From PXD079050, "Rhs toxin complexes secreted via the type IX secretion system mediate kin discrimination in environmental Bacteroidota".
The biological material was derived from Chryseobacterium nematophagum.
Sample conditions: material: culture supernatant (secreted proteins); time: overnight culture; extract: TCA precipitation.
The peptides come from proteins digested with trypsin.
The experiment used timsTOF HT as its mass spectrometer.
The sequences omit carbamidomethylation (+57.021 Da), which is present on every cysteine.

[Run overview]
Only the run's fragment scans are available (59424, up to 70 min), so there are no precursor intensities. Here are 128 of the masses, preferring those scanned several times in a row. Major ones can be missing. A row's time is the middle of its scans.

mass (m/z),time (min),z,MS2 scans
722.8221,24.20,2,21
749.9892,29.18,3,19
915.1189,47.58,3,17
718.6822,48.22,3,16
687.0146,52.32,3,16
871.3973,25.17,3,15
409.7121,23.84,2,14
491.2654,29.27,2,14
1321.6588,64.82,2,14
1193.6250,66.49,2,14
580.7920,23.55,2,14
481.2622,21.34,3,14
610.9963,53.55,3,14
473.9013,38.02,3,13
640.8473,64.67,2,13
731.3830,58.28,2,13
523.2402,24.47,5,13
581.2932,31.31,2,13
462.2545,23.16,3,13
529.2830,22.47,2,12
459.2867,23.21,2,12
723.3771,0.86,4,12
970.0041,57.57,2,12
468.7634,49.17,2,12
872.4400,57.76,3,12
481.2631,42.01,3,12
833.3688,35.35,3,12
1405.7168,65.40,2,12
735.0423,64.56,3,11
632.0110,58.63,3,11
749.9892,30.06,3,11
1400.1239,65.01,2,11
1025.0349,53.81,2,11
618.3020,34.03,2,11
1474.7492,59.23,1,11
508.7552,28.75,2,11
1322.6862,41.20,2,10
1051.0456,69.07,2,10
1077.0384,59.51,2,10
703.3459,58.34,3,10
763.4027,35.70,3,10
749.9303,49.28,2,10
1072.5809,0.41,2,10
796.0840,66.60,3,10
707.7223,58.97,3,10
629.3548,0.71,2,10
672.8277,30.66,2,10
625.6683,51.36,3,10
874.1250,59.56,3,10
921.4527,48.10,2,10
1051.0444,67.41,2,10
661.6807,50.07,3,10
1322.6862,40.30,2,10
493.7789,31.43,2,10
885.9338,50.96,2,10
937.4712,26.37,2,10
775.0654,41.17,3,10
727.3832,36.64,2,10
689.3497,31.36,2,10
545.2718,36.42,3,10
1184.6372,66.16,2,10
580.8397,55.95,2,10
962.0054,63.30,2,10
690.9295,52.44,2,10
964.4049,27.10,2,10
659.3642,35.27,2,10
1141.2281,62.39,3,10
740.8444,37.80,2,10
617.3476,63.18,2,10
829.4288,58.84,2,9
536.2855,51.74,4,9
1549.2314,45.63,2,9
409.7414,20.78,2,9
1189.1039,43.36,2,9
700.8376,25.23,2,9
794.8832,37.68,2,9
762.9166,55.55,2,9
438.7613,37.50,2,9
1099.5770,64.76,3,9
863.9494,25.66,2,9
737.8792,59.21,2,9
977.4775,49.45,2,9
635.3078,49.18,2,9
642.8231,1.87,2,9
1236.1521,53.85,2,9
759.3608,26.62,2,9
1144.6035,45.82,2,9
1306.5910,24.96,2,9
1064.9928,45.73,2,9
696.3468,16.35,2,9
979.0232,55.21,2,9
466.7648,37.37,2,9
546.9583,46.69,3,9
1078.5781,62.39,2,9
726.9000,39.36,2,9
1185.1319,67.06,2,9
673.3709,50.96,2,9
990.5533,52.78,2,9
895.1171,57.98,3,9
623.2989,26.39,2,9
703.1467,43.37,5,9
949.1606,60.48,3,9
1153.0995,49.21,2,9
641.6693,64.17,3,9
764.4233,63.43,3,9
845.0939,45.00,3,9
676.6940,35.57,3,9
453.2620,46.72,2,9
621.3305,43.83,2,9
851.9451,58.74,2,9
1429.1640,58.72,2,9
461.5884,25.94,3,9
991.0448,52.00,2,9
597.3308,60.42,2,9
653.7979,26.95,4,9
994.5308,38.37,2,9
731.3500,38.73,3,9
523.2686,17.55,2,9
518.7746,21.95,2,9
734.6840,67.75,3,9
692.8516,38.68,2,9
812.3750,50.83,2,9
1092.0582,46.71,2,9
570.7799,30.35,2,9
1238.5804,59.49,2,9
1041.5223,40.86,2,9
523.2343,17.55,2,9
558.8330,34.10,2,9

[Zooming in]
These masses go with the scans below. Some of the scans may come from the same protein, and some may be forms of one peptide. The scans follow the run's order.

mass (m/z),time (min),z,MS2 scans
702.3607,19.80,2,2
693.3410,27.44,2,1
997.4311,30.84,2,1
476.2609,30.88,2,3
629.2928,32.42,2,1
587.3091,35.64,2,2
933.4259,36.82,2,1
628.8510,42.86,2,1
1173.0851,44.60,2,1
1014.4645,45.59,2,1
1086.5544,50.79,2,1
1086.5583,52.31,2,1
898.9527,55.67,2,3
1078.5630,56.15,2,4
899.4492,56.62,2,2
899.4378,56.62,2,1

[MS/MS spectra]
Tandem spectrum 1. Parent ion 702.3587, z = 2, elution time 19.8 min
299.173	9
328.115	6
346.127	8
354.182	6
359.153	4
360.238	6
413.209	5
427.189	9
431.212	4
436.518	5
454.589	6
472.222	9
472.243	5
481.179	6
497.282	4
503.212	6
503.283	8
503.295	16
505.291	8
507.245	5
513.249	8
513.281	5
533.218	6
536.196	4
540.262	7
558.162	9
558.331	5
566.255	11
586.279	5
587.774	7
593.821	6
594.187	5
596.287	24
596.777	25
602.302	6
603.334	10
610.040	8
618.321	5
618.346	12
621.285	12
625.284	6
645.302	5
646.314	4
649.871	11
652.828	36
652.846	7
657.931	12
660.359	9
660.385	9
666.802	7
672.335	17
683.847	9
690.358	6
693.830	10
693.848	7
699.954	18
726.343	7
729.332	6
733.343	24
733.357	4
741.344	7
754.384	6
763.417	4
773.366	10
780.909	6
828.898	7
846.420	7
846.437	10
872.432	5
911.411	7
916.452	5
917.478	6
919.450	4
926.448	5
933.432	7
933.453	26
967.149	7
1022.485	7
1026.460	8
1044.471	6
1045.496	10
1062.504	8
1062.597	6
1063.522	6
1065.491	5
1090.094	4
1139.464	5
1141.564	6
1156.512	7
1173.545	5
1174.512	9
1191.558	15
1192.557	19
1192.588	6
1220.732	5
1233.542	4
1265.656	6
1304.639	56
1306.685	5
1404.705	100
Candidates, best first:
1. VIEQ(+0.98)SIDDKNNK	very high
Labelled peaks:
m/z 1304.639: y11
m/z 652.828: y11++
m/z 933.453: y8
m/z 596.287: y10++
m/z 733.343: y6
m/z 1192.557: y10 isotope
m/z 503.295: y4
m/z 1191.558: y10
m/z 1045.496: y9-NH3
m/z 846.437: y7
m/z 1174.512: y10-NH3
m/z 346.127: internal-EQ(+0.98)S
m/z 1062.504: y9
m/z 587.774: y10-NH3++
m/z 693.848: precursor-NH3++
m/z 540.262: b5-H2O
m/z 328.115: internal-EQ(+0.98)S-H2O
m/z 916.452: y8-NH3
m/z 618.321: y5
m/z 1173.545: y10-H2O
m/z 472.243: internal-IDDK

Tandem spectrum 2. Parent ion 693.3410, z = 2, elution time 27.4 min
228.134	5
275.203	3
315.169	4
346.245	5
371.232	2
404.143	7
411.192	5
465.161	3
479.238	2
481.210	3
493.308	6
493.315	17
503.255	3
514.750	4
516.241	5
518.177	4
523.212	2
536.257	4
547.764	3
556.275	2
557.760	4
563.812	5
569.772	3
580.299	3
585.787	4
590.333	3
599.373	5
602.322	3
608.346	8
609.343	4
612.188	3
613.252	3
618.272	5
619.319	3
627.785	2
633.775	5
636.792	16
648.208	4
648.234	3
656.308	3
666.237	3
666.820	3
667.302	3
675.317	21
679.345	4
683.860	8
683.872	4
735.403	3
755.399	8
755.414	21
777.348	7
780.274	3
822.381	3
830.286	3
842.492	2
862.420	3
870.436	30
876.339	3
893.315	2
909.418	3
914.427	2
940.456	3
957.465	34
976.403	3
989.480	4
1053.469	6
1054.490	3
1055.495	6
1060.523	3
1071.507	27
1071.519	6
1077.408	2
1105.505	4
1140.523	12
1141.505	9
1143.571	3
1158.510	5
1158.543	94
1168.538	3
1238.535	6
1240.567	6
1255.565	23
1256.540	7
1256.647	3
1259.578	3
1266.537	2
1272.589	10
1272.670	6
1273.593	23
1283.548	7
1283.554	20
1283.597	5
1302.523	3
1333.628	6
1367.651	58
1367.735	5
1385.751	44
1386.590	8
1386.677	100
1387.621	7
Candidates, best first:
1. LNSNSDFDFAKK	very high
Labelled peaks:
m/z 1158.543: y10
m/z 957.465: y8
m/z 870.436: y7
m/z 1071.507: y9
m/z 1255.565: y11-NH3
m/z 755.414: y6
m/z 493.315: y4
m/z 636.792: y11++
m/z 1140.523: y10-H2O
m/z 1272.589: y11
m/z 1141.505: y10-NH3
m/z 608.346: y5
m/z 404.143: internal-SNSD
m/z 411.192: b4-H2O
m/z 516.241: b5
m/z 228.134: b2
m/z 346.245: y3
m/z 315.169: b3
m/z 536.257: y9++
m/z 481.210: internal-FDFA
m/z 940.456: y8-NH3
m/z 275.203: y2
m/z 590.333: y5-H2O
m/z 1054.490: y9-NH3
m/z 465.161: internal-SDFD
m/z 876.339: b8-NH3
m/z 613.252: b6-H2O
m/z 627.785: y11-H2O++
m/z 479.238: y8++

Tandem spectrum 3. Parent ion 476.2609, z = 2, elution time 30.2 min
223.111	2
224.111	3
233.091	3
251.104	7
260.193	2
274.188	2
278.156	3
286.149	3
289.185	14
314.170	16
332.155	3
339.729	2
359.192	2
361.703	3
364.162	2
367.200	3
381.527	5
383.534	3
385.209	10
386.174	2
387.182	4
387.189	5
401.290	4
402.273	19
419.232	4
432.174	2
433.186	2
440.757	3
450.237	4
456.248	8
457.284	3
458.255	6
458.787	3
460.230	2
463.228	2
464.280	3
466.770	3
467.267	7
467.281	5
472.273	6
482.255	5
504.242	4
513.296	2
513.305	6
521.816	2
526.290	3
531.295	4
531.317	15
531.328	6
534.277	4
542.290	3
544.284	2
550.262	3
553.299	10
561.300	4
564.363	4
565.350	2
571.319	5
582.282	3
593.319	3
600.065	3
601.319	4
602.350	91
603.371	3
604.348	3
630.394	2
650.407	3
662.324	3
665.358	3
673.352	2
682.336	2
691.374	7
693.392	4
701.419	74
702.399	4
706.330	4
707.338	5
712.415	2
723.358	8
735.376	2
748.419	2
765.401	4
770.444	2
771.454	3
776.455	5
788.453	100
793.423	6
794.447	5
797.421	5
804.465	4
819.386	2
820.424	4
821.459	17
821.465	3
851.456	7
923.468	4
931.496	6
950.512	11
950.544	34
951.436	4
Candidates, best first:
1. YSVAELAAK	very high
Labelled peaks:
m/z 788.453: y8
m/z 602.350: y6
m/z 701.419: y7
m/z 402.273: y4
m/z 314.170: internal-AEL
m/z 531.317: y5
m/z 289.185: y3
m/z 385.209: internal-AELA
m/z 251.104: b2
m/z 513.305: y5-H2O
m/z 387.189: internal-SVAE
m/z 233.091: b2-H2O
m/z 332.155: b3-H2O
m/z 550.262: b5
m/z 770.444: y8-H2O
m/z 223.111: a2

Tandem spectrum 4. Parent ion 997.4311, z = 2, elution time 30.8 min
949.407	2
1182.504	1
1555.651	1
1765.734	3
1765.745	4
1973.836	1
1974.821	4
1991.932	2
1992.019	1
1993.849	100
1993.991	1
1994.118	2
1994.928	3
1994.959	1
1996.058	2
Candidates, best first:
1. LDYYEQHSNFEEYEK	high
Labelled peaks:
m/z 1993.849: precursor
m/z 1765.734: y13
m/z 949.407: b7
m/z 1555.651: b12
m/z 1182.504: y9

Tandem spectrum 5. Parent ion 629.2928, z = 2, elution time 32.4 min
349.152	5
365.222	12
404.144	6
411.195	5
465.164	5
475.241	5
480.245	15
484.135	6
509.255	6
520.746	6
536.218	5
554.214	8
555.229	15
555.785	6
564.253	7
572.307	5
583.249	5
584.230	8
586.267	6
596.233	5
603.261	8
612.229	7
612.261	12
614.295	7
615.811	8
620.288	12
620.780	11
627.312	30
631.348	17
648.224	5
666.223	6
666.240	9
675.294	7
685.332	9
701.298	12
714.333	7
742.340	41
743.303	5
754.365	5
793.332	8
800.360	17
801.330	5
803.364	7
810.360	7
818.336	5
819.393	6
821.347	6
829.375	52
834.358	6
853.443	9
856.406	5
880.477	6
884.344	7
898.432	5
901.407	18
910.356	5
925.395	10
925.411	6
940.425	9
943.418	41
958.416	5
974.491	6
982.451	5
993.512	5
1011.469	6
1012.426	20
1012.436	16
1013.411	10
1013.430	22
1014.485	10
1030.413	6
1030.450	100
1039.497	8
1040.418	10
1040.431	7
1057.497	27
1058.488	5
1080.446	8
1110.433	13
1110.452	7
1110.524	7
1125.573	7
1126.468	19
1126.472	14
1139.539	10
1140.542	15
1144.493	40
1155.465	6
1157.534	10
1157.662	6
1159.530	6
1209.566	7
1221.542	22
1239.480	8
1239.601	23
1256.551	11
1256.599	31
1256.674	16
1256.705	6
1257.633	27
Against scan 2, the neutral mass is about 128.10 Da lighter. Moved by the same mass: scan 2's y4 to 365.222 (y3 here), y5 to 480.245 (y4 here), y6 to 627.312 (y5 here), y7 to 742.340 (y6 here), y8 to 829.375 (y7 here).
Candidates, best first:
1. LNSNSDFDFAK	very high
Labelled peaks:
m/z 1030.450: y9
m/z 829.375: y7
m/z 742.340: y6
m/z 943.418: y8
m/z 1144.493: y10
m/z 627.312: y5
m/z 1013.430: y9-NH3
m/z 1012.436: y9-H2O
m/z 480.245: y4
m/z 1126.472: y10-H2O
m/z 365.222: y3
m/z 620.288: precursor-H2O++
m/z 620.780: precursor-NH3++
m/z 1040.431: b9
m/z 925.411: y8-H2O
m/z 404.144: internal-SNSD
m/z 411.195: b4-H2O
m/z 465.164: internal-SDFD

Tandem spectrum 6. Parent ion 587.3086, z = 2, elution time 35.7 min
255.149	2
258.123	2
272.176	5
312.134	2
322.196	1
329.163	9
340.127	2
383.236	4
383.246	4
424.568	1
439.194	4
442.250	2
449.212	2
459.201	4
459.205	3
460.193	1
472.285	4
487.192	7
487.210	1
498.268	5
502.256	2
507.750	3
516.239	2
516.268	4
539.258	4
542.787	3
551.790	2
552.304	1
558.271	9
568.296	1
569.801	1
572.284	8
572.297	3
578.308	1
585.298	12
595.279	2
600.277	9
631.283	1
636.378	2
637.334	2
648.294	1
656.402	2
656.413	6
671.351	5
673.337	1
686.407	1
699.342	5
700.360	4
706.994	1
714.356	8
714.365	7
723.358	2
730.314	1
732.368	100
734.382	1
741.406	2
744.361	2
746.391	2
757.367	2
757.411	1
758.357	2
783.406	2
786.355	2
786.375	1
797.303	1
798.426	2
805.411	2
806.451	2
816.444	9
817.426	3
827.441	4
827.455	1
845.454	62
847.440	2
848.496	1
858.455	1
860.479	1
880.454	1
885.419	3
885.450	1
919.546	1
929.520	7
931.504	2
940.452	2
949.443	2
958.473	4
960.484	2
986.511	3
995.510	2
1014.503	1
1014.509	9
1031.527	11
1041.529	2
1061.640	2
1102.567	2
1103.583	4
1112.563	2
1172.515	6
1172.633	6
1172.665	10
Candidates, best first:
1. AAWIFSDHVK	very high
Labelled peaks:
m/z 732.368: y6
m/z 845.454: y7
m/z 585.298: y5
m/z 1031.527: y8
m/z 329.163: b3
m/z 714.356: y6-H2O
m/z 487.192: internal-FSDH
m/z 498.268: y4
m/z 383.236: y3
m/z 516.268: y8++
m/z 439.194: internal-SDHV
m/z 827.441: y7-H2O
m/z 507.750: y8-NH3++
m/z 542.787: y9-H2O++
m/z 340.127: internal-SDH
m/z 1102.567: y9
m/z 442.250: b4
m/z 551.790: y9++
m/z 258.123: internal-AW
m/z 1014.503: y8-NH3
m/z 578.308: precursor-H2O++

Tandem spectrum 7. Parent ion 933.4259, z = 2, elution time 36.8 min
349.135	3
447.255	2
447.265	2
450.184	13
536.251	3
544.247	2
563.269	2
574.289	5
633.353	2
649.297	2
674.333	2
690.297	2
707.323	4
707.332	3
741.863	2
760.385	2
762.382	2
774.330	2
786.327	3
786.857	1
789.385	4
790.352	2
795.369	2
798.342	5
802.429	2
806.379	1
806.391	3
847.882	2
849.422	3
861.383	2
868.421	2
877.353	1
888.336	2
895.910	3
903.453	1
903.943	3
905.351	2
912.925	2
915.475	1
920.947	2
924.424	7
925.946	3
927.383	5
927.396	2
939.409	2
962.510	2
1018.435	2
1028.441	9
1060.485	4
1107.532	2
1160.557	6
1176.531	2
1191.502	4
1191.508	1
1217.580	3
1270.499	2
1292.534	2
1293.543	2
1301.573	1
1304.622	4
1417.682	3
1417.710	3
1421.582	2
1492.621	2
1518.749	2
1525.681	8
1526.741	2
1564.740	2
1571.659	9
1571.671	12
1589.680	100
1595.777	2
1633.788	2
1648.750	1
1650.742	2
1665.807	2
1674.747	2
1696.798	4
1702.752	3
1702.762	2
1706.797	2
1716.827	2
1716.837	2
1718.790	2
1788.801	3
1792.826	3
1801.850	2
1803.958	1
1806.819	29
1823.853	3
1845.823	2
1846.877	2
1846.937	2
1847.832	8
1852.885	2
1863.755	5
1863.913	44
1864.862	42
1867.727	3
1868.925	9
Candidates, best first:
1. YLPAETYTEFDNQM(+15.99)K	very high
Labelled peaks:
m/z 1589.680: y13
m/z 1571.671: y13-H2O
m/z 1028.441: y8
m/z 1525.681: y13-CH4SO
m/z 924.424: precursor-H2O++
m/z 574.289: b5
m/z 927.383: y7
m/z 798.342: y6
m/z 1191.502: y9
m/z 786.327: y13-H2O++
m/z 536.251: y4
m/z 1702.762: y14
m/z 1293.543: y10 isotope
m/z 1421.582: y11
m/z 1292.534: y10
m/z 1492.621: y12

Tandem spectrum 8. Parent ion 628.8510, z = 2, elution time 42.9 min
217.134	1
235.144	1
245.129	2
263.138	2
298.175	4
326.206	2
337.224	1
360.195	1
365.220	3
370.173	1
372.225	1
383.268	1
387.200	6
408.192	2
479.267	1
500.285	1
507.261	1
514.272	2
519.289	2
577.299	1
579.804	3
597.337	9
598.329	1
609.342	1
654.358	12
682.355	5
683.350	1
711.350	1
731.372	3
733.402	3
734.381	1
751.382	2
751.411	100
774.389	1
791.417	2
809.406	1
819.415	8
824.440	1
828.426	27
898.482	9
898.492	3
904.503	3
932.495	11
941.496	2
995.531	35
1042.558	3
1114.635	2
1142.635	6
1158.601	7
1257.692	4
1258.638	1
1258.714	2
Candidates, best first:
1. TLTLPPDFPAGK	high
Labelled peaks:
m/z 828.426: y8
m/z 298.175: b3-H2O
m/z 731.372: y7
m/z 1042.558: y10
m/z 519.289: y5
m/z 372.225: y4

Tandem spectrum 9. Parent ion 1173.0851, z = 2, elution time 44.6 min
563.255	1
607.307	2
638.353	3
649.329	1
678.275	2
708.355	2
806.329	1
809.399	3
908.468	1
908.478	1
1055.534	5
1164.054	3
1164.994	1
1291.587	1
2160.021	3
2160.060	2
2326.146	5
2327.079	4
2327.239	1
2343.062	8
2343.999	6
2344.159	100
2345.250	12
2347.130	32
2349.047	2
Candidates, best first:
1. DAAYAADQNGTLVFVTTGTGTSGK	high
Labelled peaks:
m/z 1055.534: y11
m/z 1164.054: precursor-H2O++
m/z 809.399: y9
m/z 708.355: y8
m/z 678.275: b7
m/z 607.307: y7
m/z 806.329: b8
m/z 563.255: b6
m/z 908.468: y10

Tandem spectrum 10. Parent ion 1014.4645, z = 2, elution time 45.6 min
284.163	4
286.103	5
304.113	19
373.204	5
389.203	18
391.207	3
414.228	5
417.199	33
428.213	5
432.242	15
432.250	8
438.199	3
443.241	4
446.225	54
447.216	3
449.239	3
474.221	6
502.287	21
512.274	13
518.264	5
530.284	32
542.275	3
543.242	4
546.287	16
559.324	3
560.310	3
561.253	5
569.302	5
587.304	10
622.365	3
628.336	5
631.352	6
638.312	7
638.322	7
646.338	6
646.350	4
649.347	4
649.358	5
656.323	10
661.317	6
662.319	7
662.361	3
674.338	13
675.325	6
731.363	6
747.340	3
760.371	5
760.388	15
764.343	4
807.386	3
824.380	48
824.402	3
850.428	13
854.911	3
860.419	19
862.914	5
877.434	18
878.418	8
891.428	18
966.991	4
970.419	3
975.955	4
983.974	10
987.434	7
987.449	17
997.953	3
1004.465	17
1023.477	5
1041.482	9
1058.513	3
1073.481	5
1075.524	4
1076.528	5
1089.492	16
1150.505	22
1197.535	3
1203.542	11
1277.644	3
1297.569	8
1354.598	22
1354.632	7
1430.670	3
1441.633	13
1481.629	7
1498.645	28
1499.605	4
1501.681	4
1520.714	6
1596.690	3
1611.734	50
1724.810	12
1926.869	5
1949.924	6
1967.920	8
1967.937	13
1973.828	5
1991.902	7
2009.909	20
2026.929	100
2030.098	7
Candidates, best first:
1. TSDILGSGFYYYDNPTSK	very high
Labelled peaks:
m/z 1611.734: y14
m/z 824.380: y7
m/z 417.199: b4
m/z 530.284: b5
m/z 1498.645: y13
m/z 1150.505: y9
m/z 1354.598: y11
m/z 502.287: a5
m/z 304.113: b3
m/z 860.419: b9-H2O
m/z 389.203: a4
m/z 987.449: y8
m/z 546.287: y5
m/z 432.242: y4
m/z 1441.633: y12
m/z 674.338: b7
m/z 850.428: a9
m/z 512.274: b5-H2O
m/z 1724.810: y15
m/z 587.304: b6
m/z 656.323: b7-H2O
m/z 1041.482: b10
m/z 878.418: b9
m/z 1297.569: y10
m/z 1481.629: y13-NH3
m/z 646.338: a7
m/z 661.317: y6
m/z 731.363: b8
m/z 1023.477: b10-H2O
m/z 569.302: b6-H2O
m/z 286.103: b3-H2O
m/z 414.228: y4-H2O
m/z 862.914: y15++
m/z 1926.869: y17
m/z 970.419: y8-NH3
m/z 1596.690: b14

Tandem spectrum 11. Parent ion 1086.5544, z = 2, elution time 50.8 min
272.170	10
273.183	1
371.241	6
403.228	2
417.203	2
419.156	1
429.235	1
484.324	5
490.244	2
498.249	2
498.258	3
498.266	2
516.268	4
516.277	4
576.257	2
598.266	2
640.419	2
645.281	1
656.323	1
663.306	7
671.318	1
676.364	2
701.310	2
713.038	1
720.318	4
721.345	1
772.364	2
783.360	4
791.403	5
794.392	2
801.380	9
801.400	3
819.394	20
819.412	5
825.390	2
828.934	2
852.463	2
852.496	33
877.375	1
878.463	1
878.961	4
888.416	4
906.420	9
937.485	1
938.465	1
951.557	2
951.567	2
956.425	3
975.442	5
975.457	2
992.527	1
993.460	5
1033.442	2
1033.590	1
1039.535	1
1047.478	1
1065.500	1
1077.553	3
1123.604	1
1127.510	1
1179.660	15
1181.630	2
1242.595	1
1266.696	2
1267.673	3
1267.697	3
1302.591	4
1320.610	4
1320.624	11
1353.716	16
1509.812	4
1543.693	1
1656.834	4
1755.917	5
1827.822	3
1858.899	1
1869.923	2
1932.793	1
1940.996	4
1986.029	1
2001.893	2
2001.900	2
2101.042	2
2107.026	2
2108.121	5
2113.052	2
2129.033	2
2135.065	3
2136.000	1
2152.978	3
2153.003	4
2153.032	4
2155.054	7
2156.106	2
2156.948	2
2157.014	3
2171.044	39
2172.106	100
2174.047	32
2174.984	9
Candidates, best first:
1. STLDVM(+15.99)GVSSPMVPDGVLVPR	very high
Labelled peaks:
m/z 2172.106: precursor
m/z 852.496: y8
m/z 819.394: b8
m/z 1353.716: y13
m/z 1179.660: y11
m/z 1320.624: b13
m/z 272.170: y2
m/z 906.420: b9
m/z 801.380: b8-H2O
m/z 663.306: b6
m/z 371.241: y3
m/z 1755.917: y17
m/z 993.460: b10
m/z 484.324: y4
m/z 975.442: b10-H2O
m/z 791.403: a8
m/z 720.318: b7
m/z 1656.834: y16
m/z 1509.812: y15
m/z 1302.591: b13-H2O
m/z 516.268: b5
m/z 888.416: b9-H2O
m/z 498.258: b5-H2O
m/z 1077.553: precursor-H2O++
m/z 640.419: y6
m/z 828.934: y16++
m/z 951.567: y9
m/z 1266.696: y12
m/z 417.203: b4
m/z 645.281: b6-H2O
m/z 878.463: y17++
m/z 656.323: b7-CH4SO
m/z 992.527: y19++
m/z 429.235: internal-TLDV

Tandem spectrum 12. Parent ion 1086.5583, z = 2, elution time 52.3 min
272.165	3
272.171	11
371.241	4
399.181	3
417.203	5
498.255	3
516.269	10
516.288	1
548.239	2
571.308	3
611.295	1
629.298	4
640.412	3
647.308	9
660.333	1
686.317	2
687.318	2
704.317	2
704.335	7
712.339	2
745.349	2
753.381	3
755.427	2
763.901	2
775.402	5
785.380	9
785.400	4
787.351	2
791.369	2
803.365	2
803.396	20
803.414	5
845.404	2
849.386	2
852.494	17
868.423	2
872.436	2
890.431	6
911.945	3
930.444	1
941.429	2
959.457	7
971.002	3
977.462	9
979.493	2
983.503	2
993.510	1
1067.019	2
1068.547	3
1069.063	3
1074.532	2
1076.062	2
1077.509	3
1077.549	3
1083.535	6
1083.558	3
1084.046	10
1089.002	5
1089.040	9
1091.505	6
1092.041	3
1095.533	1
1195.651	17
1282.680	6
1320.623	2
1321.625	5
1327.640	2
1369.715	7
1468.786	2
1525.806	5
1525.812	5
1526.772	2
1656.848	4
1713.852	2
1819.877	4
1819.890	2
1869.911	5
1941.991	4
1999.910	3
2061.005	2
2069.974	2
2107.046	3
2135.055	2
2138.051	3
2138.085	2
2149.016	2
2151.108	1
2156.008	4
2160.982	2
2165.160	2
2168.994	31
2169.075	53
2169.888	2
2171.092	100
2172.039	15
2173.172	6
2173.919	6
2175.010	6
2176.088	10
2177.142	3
The same precursor as scan 11, but 2 min later. A modification may sit on another residue here, which would move the fragments between the two sites. Shared peaks include that scan's b4, b5, b13, y2, y3, y6, y8 and y16.
Candidates, best first:
1. STLDVMGVSSPM(+15.99)VPDGVLVPR	very high
Labelled peaks:
m/z 803.396: b8
m/z 1195.651: y11
m/z 852.494: y8
m/z 272.171: y2
m/z 516.269: b5
m/z 785.380: b8-H2O
m/z 647.308: b6
m/z 977.462: b10
m/z 1369.715: y13
m/z 959.457: b10-H2O
m/z 704.335: b7
m/z 1282.680: y12
m/z 890.431: b9
m/z 1525.806: y15
m/z 775.402: a8
m/z 417.203: b4
m/z 371.241: y3
m/z 629.298: b6-H2O
m/z 1656.848: y16
m/z 1077.549: precursor-H2O++
m/z 498.255: b5-H2O
m/z 640.412: y6
m/z 1468.786: y14
m/z 1320.623: b13
m/z 983.503: y19-H2O++
m/z 686.317: b7-H2O

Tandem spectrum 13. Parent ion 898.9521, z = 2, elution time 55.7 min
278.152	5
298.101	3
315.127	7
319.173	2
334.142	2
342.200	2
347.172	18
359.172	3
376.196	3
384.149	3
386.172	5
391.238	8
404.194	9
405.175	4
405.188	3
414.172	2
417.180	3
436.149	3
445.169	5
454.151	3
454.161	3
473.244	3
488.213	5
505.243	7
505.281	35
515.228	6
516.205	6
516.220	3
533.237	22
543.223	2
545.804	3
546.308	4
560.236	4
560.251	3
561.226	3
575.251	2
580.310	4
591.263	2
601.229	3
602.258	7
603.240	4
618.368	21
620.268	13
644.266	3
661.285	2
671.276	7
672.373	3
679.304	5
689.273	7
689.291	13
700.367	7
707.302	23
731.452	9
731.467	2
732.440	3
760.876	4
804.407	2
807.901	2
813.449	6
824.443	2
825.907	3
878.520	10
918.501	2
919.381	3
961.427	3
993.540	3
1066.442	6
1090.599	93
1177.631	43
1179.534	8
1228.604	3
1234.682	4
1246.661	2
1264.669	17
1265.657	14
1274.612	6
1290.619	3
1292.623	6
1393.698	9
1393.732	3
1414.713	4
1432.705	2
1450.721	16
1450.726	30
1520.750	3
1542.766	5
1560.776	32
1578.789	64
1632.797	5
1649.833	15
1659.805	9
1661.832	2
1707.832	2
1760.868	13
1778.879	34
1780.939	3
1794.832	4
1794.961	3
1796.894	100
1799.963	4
Candidates, best first:
1. FAQGESSPDFLINIMK	very high
Labelled peaks:
m/z 1796.894: precursor
m/z 1090.599: y9
m/z 1578.789: y14
m/z 1177.631: y10
m/z 505.281: y4
m/z 1560.776: y14-H2O
m/z 1450.726: y13
m/z 707.302: b7
m/z 533.237: b5
m/z 618.368: y5
m/z 347.172: b3
m/z 1264.669: y11
m/z 1649.833: y15
m/z 689.291: b7-H2O
m/z 620.268: b6
m/z 878.520: y7
m/z 404.194: b4
m/z 1393.698: y12
m/z 731.452: y6
m/z 391.238: y3
m/z 1179.534: b11
m/z 700.367: internal-PDFLIN
m/z 602.258: b6-H2O
m/z 505.243: a5
m/z 1274.612: b12-H2O
m/z 1292.623: b12
m/z 515.228: b5-H2O
m/z 1066.442: b10
m/z 516.205: b5-NH3
m/z 278.152: y2
m/z 679.304: a7
m/z 603.240: b6-NH3
m/z 580.310: y10-H2O++
m/z 993.540: y8
m/z 473.244: internal-PDFL
m/z 376.196: a4
m/z 919.381: b9
m/z 545.804: y9++
m/z 1432.705: y13-H2O
m/z 319.173: a3
m/z 1246.661: y11-H2O

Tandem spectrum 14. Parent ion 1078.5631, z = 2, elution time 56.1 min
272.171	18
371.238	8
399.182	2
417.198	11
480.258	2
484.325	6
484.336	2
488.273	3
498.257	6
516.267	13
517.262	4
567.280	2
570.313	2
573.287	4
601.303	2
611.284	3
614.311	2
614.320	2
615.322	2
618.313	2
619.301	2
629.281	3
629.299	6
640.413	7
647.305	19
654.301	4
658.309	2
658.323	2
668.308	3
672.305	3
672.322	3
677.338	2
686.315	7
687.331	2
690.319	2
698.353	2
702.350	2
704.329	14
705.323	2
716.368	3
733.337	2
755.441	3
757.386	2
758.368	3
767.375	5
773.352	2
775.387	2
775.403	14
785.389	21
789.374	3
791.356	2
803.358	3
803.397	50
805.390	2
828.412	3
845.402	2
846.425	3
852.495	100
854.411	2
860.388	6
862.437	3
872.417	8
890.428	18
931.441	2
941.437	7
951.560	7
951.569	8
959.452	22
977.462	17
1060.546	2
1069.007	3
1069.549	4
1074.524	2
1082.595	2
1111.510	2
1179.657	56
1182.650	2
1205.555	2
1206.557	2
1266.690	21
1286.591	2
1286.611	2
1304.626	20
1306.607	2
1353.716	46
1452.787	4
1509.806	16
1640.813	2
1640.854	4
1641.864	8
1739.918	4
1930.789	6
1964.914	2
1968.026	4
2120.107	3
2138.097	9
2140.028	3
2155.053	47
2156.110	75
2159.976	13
Relative to scan 11, this peptide measures about 15.98 Da lighter. Shared peaks include that scan's y4, y6, y8, y9, y11, y12, y13 and y15. Shifted by that mass: scan 11's b7 to 704.329, b8 to 803.397, b9 to 890.428, b10 to 977.462, b13 to 1304.626.
Candidates, best first:
1. STLDVMGVSSPMVPDGVLVPR	very high
Labelled peaks:
m/z 852.495: y8
m/z 2156.110: precursor
m/z 1179.657: y11
m/z 803.397: b8
m/z 1353.716: y13
m/z 959.452: b10-H2O
m/z 785.389: b8-H2O
m/z 1266.690: y12
m/z 1304.626: b13
m/z 647.305: b6
m/z 272.171: y2
m/z 890.428: b9
m/z 977.462: b10
m/z 1509.806: y15
m/z 775.403: a8
m/z 704.329: b7
m/z 516.267: b5
m/z 417.198: b4
m/z 872.417: b9-H2O
m/z 371.238: y3
m/z 640.413: y6
m/z 686.315: b7-H2O
m/z 951.560: y9
m/z 484.325: y4
m/z 498.257: b5-H2O
m/z 629.299: b6-H2O
m/z 1452.787: y14
m/z 1069.549: precursor-H2O++
m/z 1640.854: y16
m/z 1739.918: y17
m/z 1968.026: y19
m/z 862.437: a9
m/z 488.273: a5
m/z 755.441: y7
m/z 1286.611: b13-H2O
m/z 1082.595: y10
m/z 399.182: b4-H2O
m/z 1206.557: b12 isotope
m/z 1205.555: b12
m/z 1074.524: b11
Another precursor seems to contribute: TTVTDNTLSLQGMEVSMTTK, 2+, precursor 1079.03. Ions: y5 567.280, b7 733.337, b8 846.425, y10 1111.510

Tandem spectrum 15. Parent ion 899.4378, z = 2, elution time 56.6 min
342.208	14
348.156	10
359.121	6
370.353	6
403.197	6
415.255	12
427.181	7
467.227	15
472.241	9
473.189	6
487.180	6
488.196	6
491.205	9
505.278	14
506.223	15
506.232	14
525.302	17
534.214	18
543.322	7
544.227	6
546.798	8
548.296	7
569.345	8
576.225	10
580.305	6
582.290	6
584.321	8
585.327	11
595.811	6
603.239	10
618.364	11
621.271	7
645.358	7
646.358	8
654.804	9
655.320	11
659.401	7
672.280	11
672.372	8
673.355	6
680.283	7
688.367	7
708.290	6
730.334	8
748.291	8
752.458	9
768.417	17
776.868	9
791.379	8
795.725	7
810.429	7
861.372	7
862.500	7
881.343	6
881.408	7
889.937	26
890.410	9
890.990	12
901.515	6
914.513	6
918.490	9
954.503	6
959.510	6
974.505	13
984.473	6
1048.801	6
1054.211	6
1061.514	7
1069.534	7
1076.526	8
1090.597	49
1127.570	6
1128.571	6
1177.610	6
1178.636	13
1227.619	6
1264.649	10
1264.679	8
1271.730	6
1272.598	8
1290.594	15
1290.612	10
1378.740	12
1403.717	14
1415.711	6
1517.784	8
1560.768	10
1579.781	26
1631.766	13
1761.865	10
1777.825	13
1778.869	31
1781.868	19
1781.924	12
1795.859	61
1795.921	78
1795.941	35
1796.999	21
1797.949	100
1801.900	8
Against scan 13, the neutral mass is about 0.97 Da heavier. Recurring here: that scan's y4, y5, y9, y10 and y11. Shifted by that mass: scan 13's b5 to 534.214, b7 to 708.290, y14 to 1579.781.
Candidates, best first:
1. FAQ(+0.98)GESSPDFLINIMK	moderate
Labelled peaks:
m/z 1090.597: y9
m/z 1579.781: y14
m/z 534.214: b5
m/z 506.223: a5
m/z 505.278: y4
m/z 618.364: y5
m/z 603.239: b6-H2O
m/z 348.156: b3
m/z 1264.649: y11
m/z 680.283: a7
m/z 708.290: b7
m/z 580.305: y10-H2O++
m/z 1177.610: y10

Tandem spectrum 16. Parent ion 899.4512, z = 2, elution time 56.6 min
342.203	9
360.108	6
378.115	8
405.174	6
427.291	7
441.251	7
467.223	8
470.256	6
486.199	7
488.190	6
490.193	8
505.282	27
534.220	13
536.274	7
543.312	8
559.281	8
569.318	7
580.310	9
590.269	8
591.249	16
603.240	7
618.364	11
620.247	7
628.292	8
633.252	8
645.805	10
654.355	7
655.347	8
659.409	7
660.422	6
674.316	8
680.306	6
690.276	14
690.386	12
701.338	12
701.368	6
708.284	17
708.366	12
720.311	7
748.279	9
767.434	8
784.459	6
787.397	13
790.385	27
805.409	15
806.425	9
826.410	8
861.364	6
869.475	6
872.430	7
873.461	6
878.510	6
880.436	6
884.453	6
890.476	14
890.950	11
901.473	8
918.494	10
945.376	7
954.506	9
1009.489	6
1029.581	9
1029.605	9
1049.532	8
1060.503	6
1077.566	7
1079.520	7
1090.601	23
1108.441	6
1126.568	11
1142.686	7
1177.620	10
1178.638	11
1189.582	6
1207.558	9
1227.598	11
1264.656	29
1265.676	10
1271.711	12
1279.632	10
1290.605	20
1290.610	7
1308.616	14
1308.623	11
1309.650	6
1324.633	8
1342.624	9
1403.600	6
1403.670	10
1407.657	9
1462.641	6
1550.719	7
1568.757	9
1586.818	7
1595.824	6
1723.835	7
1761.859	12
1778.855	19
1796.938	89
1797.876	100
Against scan 13, this peptide measures about 1.00 Da heavier. The peaks in common include scan 13's y4, y5, y7, y9, y10 and y11. Moved by the same mass: scan 13's b7 to 708.284.
Candidates, best first:
1. FAQ(+0.98)GESSPDFLINIMK	high
Labelled peaks:
m/z 1797.876: precursor
m/z 1264.656: y11
m/z 790.385: y14++
m/z 505.282: y4
m/z 1090.601: y9
m/z 708.284: b7
m/z 690.276: b7-H2O
m/z 534.220: b5
m/z 618.364: y5
m/z 1177.620: y10
m/z 580.310: y10-H2O++
m/z 1407.657: b13
m/z 603.240: b6-H2O
m/z 878.510: y7
m/z 405.174: b4

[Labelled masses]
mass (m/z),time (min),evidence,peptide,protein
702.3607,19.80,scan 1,VIEQ(+0.98)SIDDKNNK,DUF255 domain-containing protein (A0A3M7L9K7)
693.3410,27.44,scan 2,LNSNSDFDFAKK,DUF255 domain-containing protein (A0A3M7L9K7)
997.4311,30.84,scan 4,LDYYEQHSNFEEYEK,DUF255 domain-containing protein (A0A3M7L9K7)
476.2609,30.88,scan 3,YSVAELAAK,Uncharacterized protein (A0A3M7LDC3)
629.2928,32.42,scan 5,LNSNSDFDFAK,DUF255 domain-containing protein (A0A3M7L9K7)
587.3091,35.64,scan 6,AAWIFSDHVK,DUF255 domain-containing protein (A0A3M7L9K7)
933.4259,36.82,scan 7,YLPAETYTEFDNQM(+15.99)K,DUF255 domain-containing protein (A0A3M7L9K7)
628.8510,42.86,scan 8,TLTLPPDFPAGK,Uncharacterized protein (A0A3M7LDC3)
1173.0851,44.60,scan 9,DAAYAADQNGTLVFVTTGTGTSGK,Uncharacterized protein (A0A3M7LDC3)
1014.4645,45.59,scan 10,TSDILGSGFYYYDNPTSK,Uncharacterized protein (A0A3M7LDC3)
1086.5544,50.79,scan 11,STLDVM(+15.99)GVSSPMVPDGVLVPR,Uncharacterized protein (A0A3M7LDC3)
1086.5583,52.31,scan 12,STLDVMGVSSPM(+15.99)VPDGVLVPR,Uncharacterized protein (A0A3M7LDC3)
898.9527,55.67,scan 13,FAQGESSPDFLINIMK,DUF255 domain-containing protein (A0A3M7L9K7)
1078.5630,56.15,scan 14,STLDVMGVSSPMVPDGVLVPR,Uncharacterized protein (A0A3M7LDC3)
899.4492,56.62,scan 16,FAQ(+0.98)GESSPDFLINIMK,DUF255 domain-containing protein (A0A3M7L9K7)
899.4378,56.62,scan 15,FAQ(+0.98)GESSPDFLINIMK (uncertain),"DUF255 domain-containing protein (A0A3M7L9K7), if the peptide is right"

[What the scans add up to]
- Scans 1, 2, 4, 5, 6, 7, 13 and 16: 7 peptides of DUF255 domain-containing protein (D1632_07470, A0A3M7L9K7). These scans cover residues 146-173, 221-235, 239-250, 278-292 and 312-321 of its 391 residues. Scan 15 may belong here too.
- Scans 3, 8, 9, 10, 11, 12 and 14: 5 peptides of Uncharacterized protein (D1632_01880, A0A3M7LDC3). These scans cover residues 29-100 and 144-155 of its 203 residues.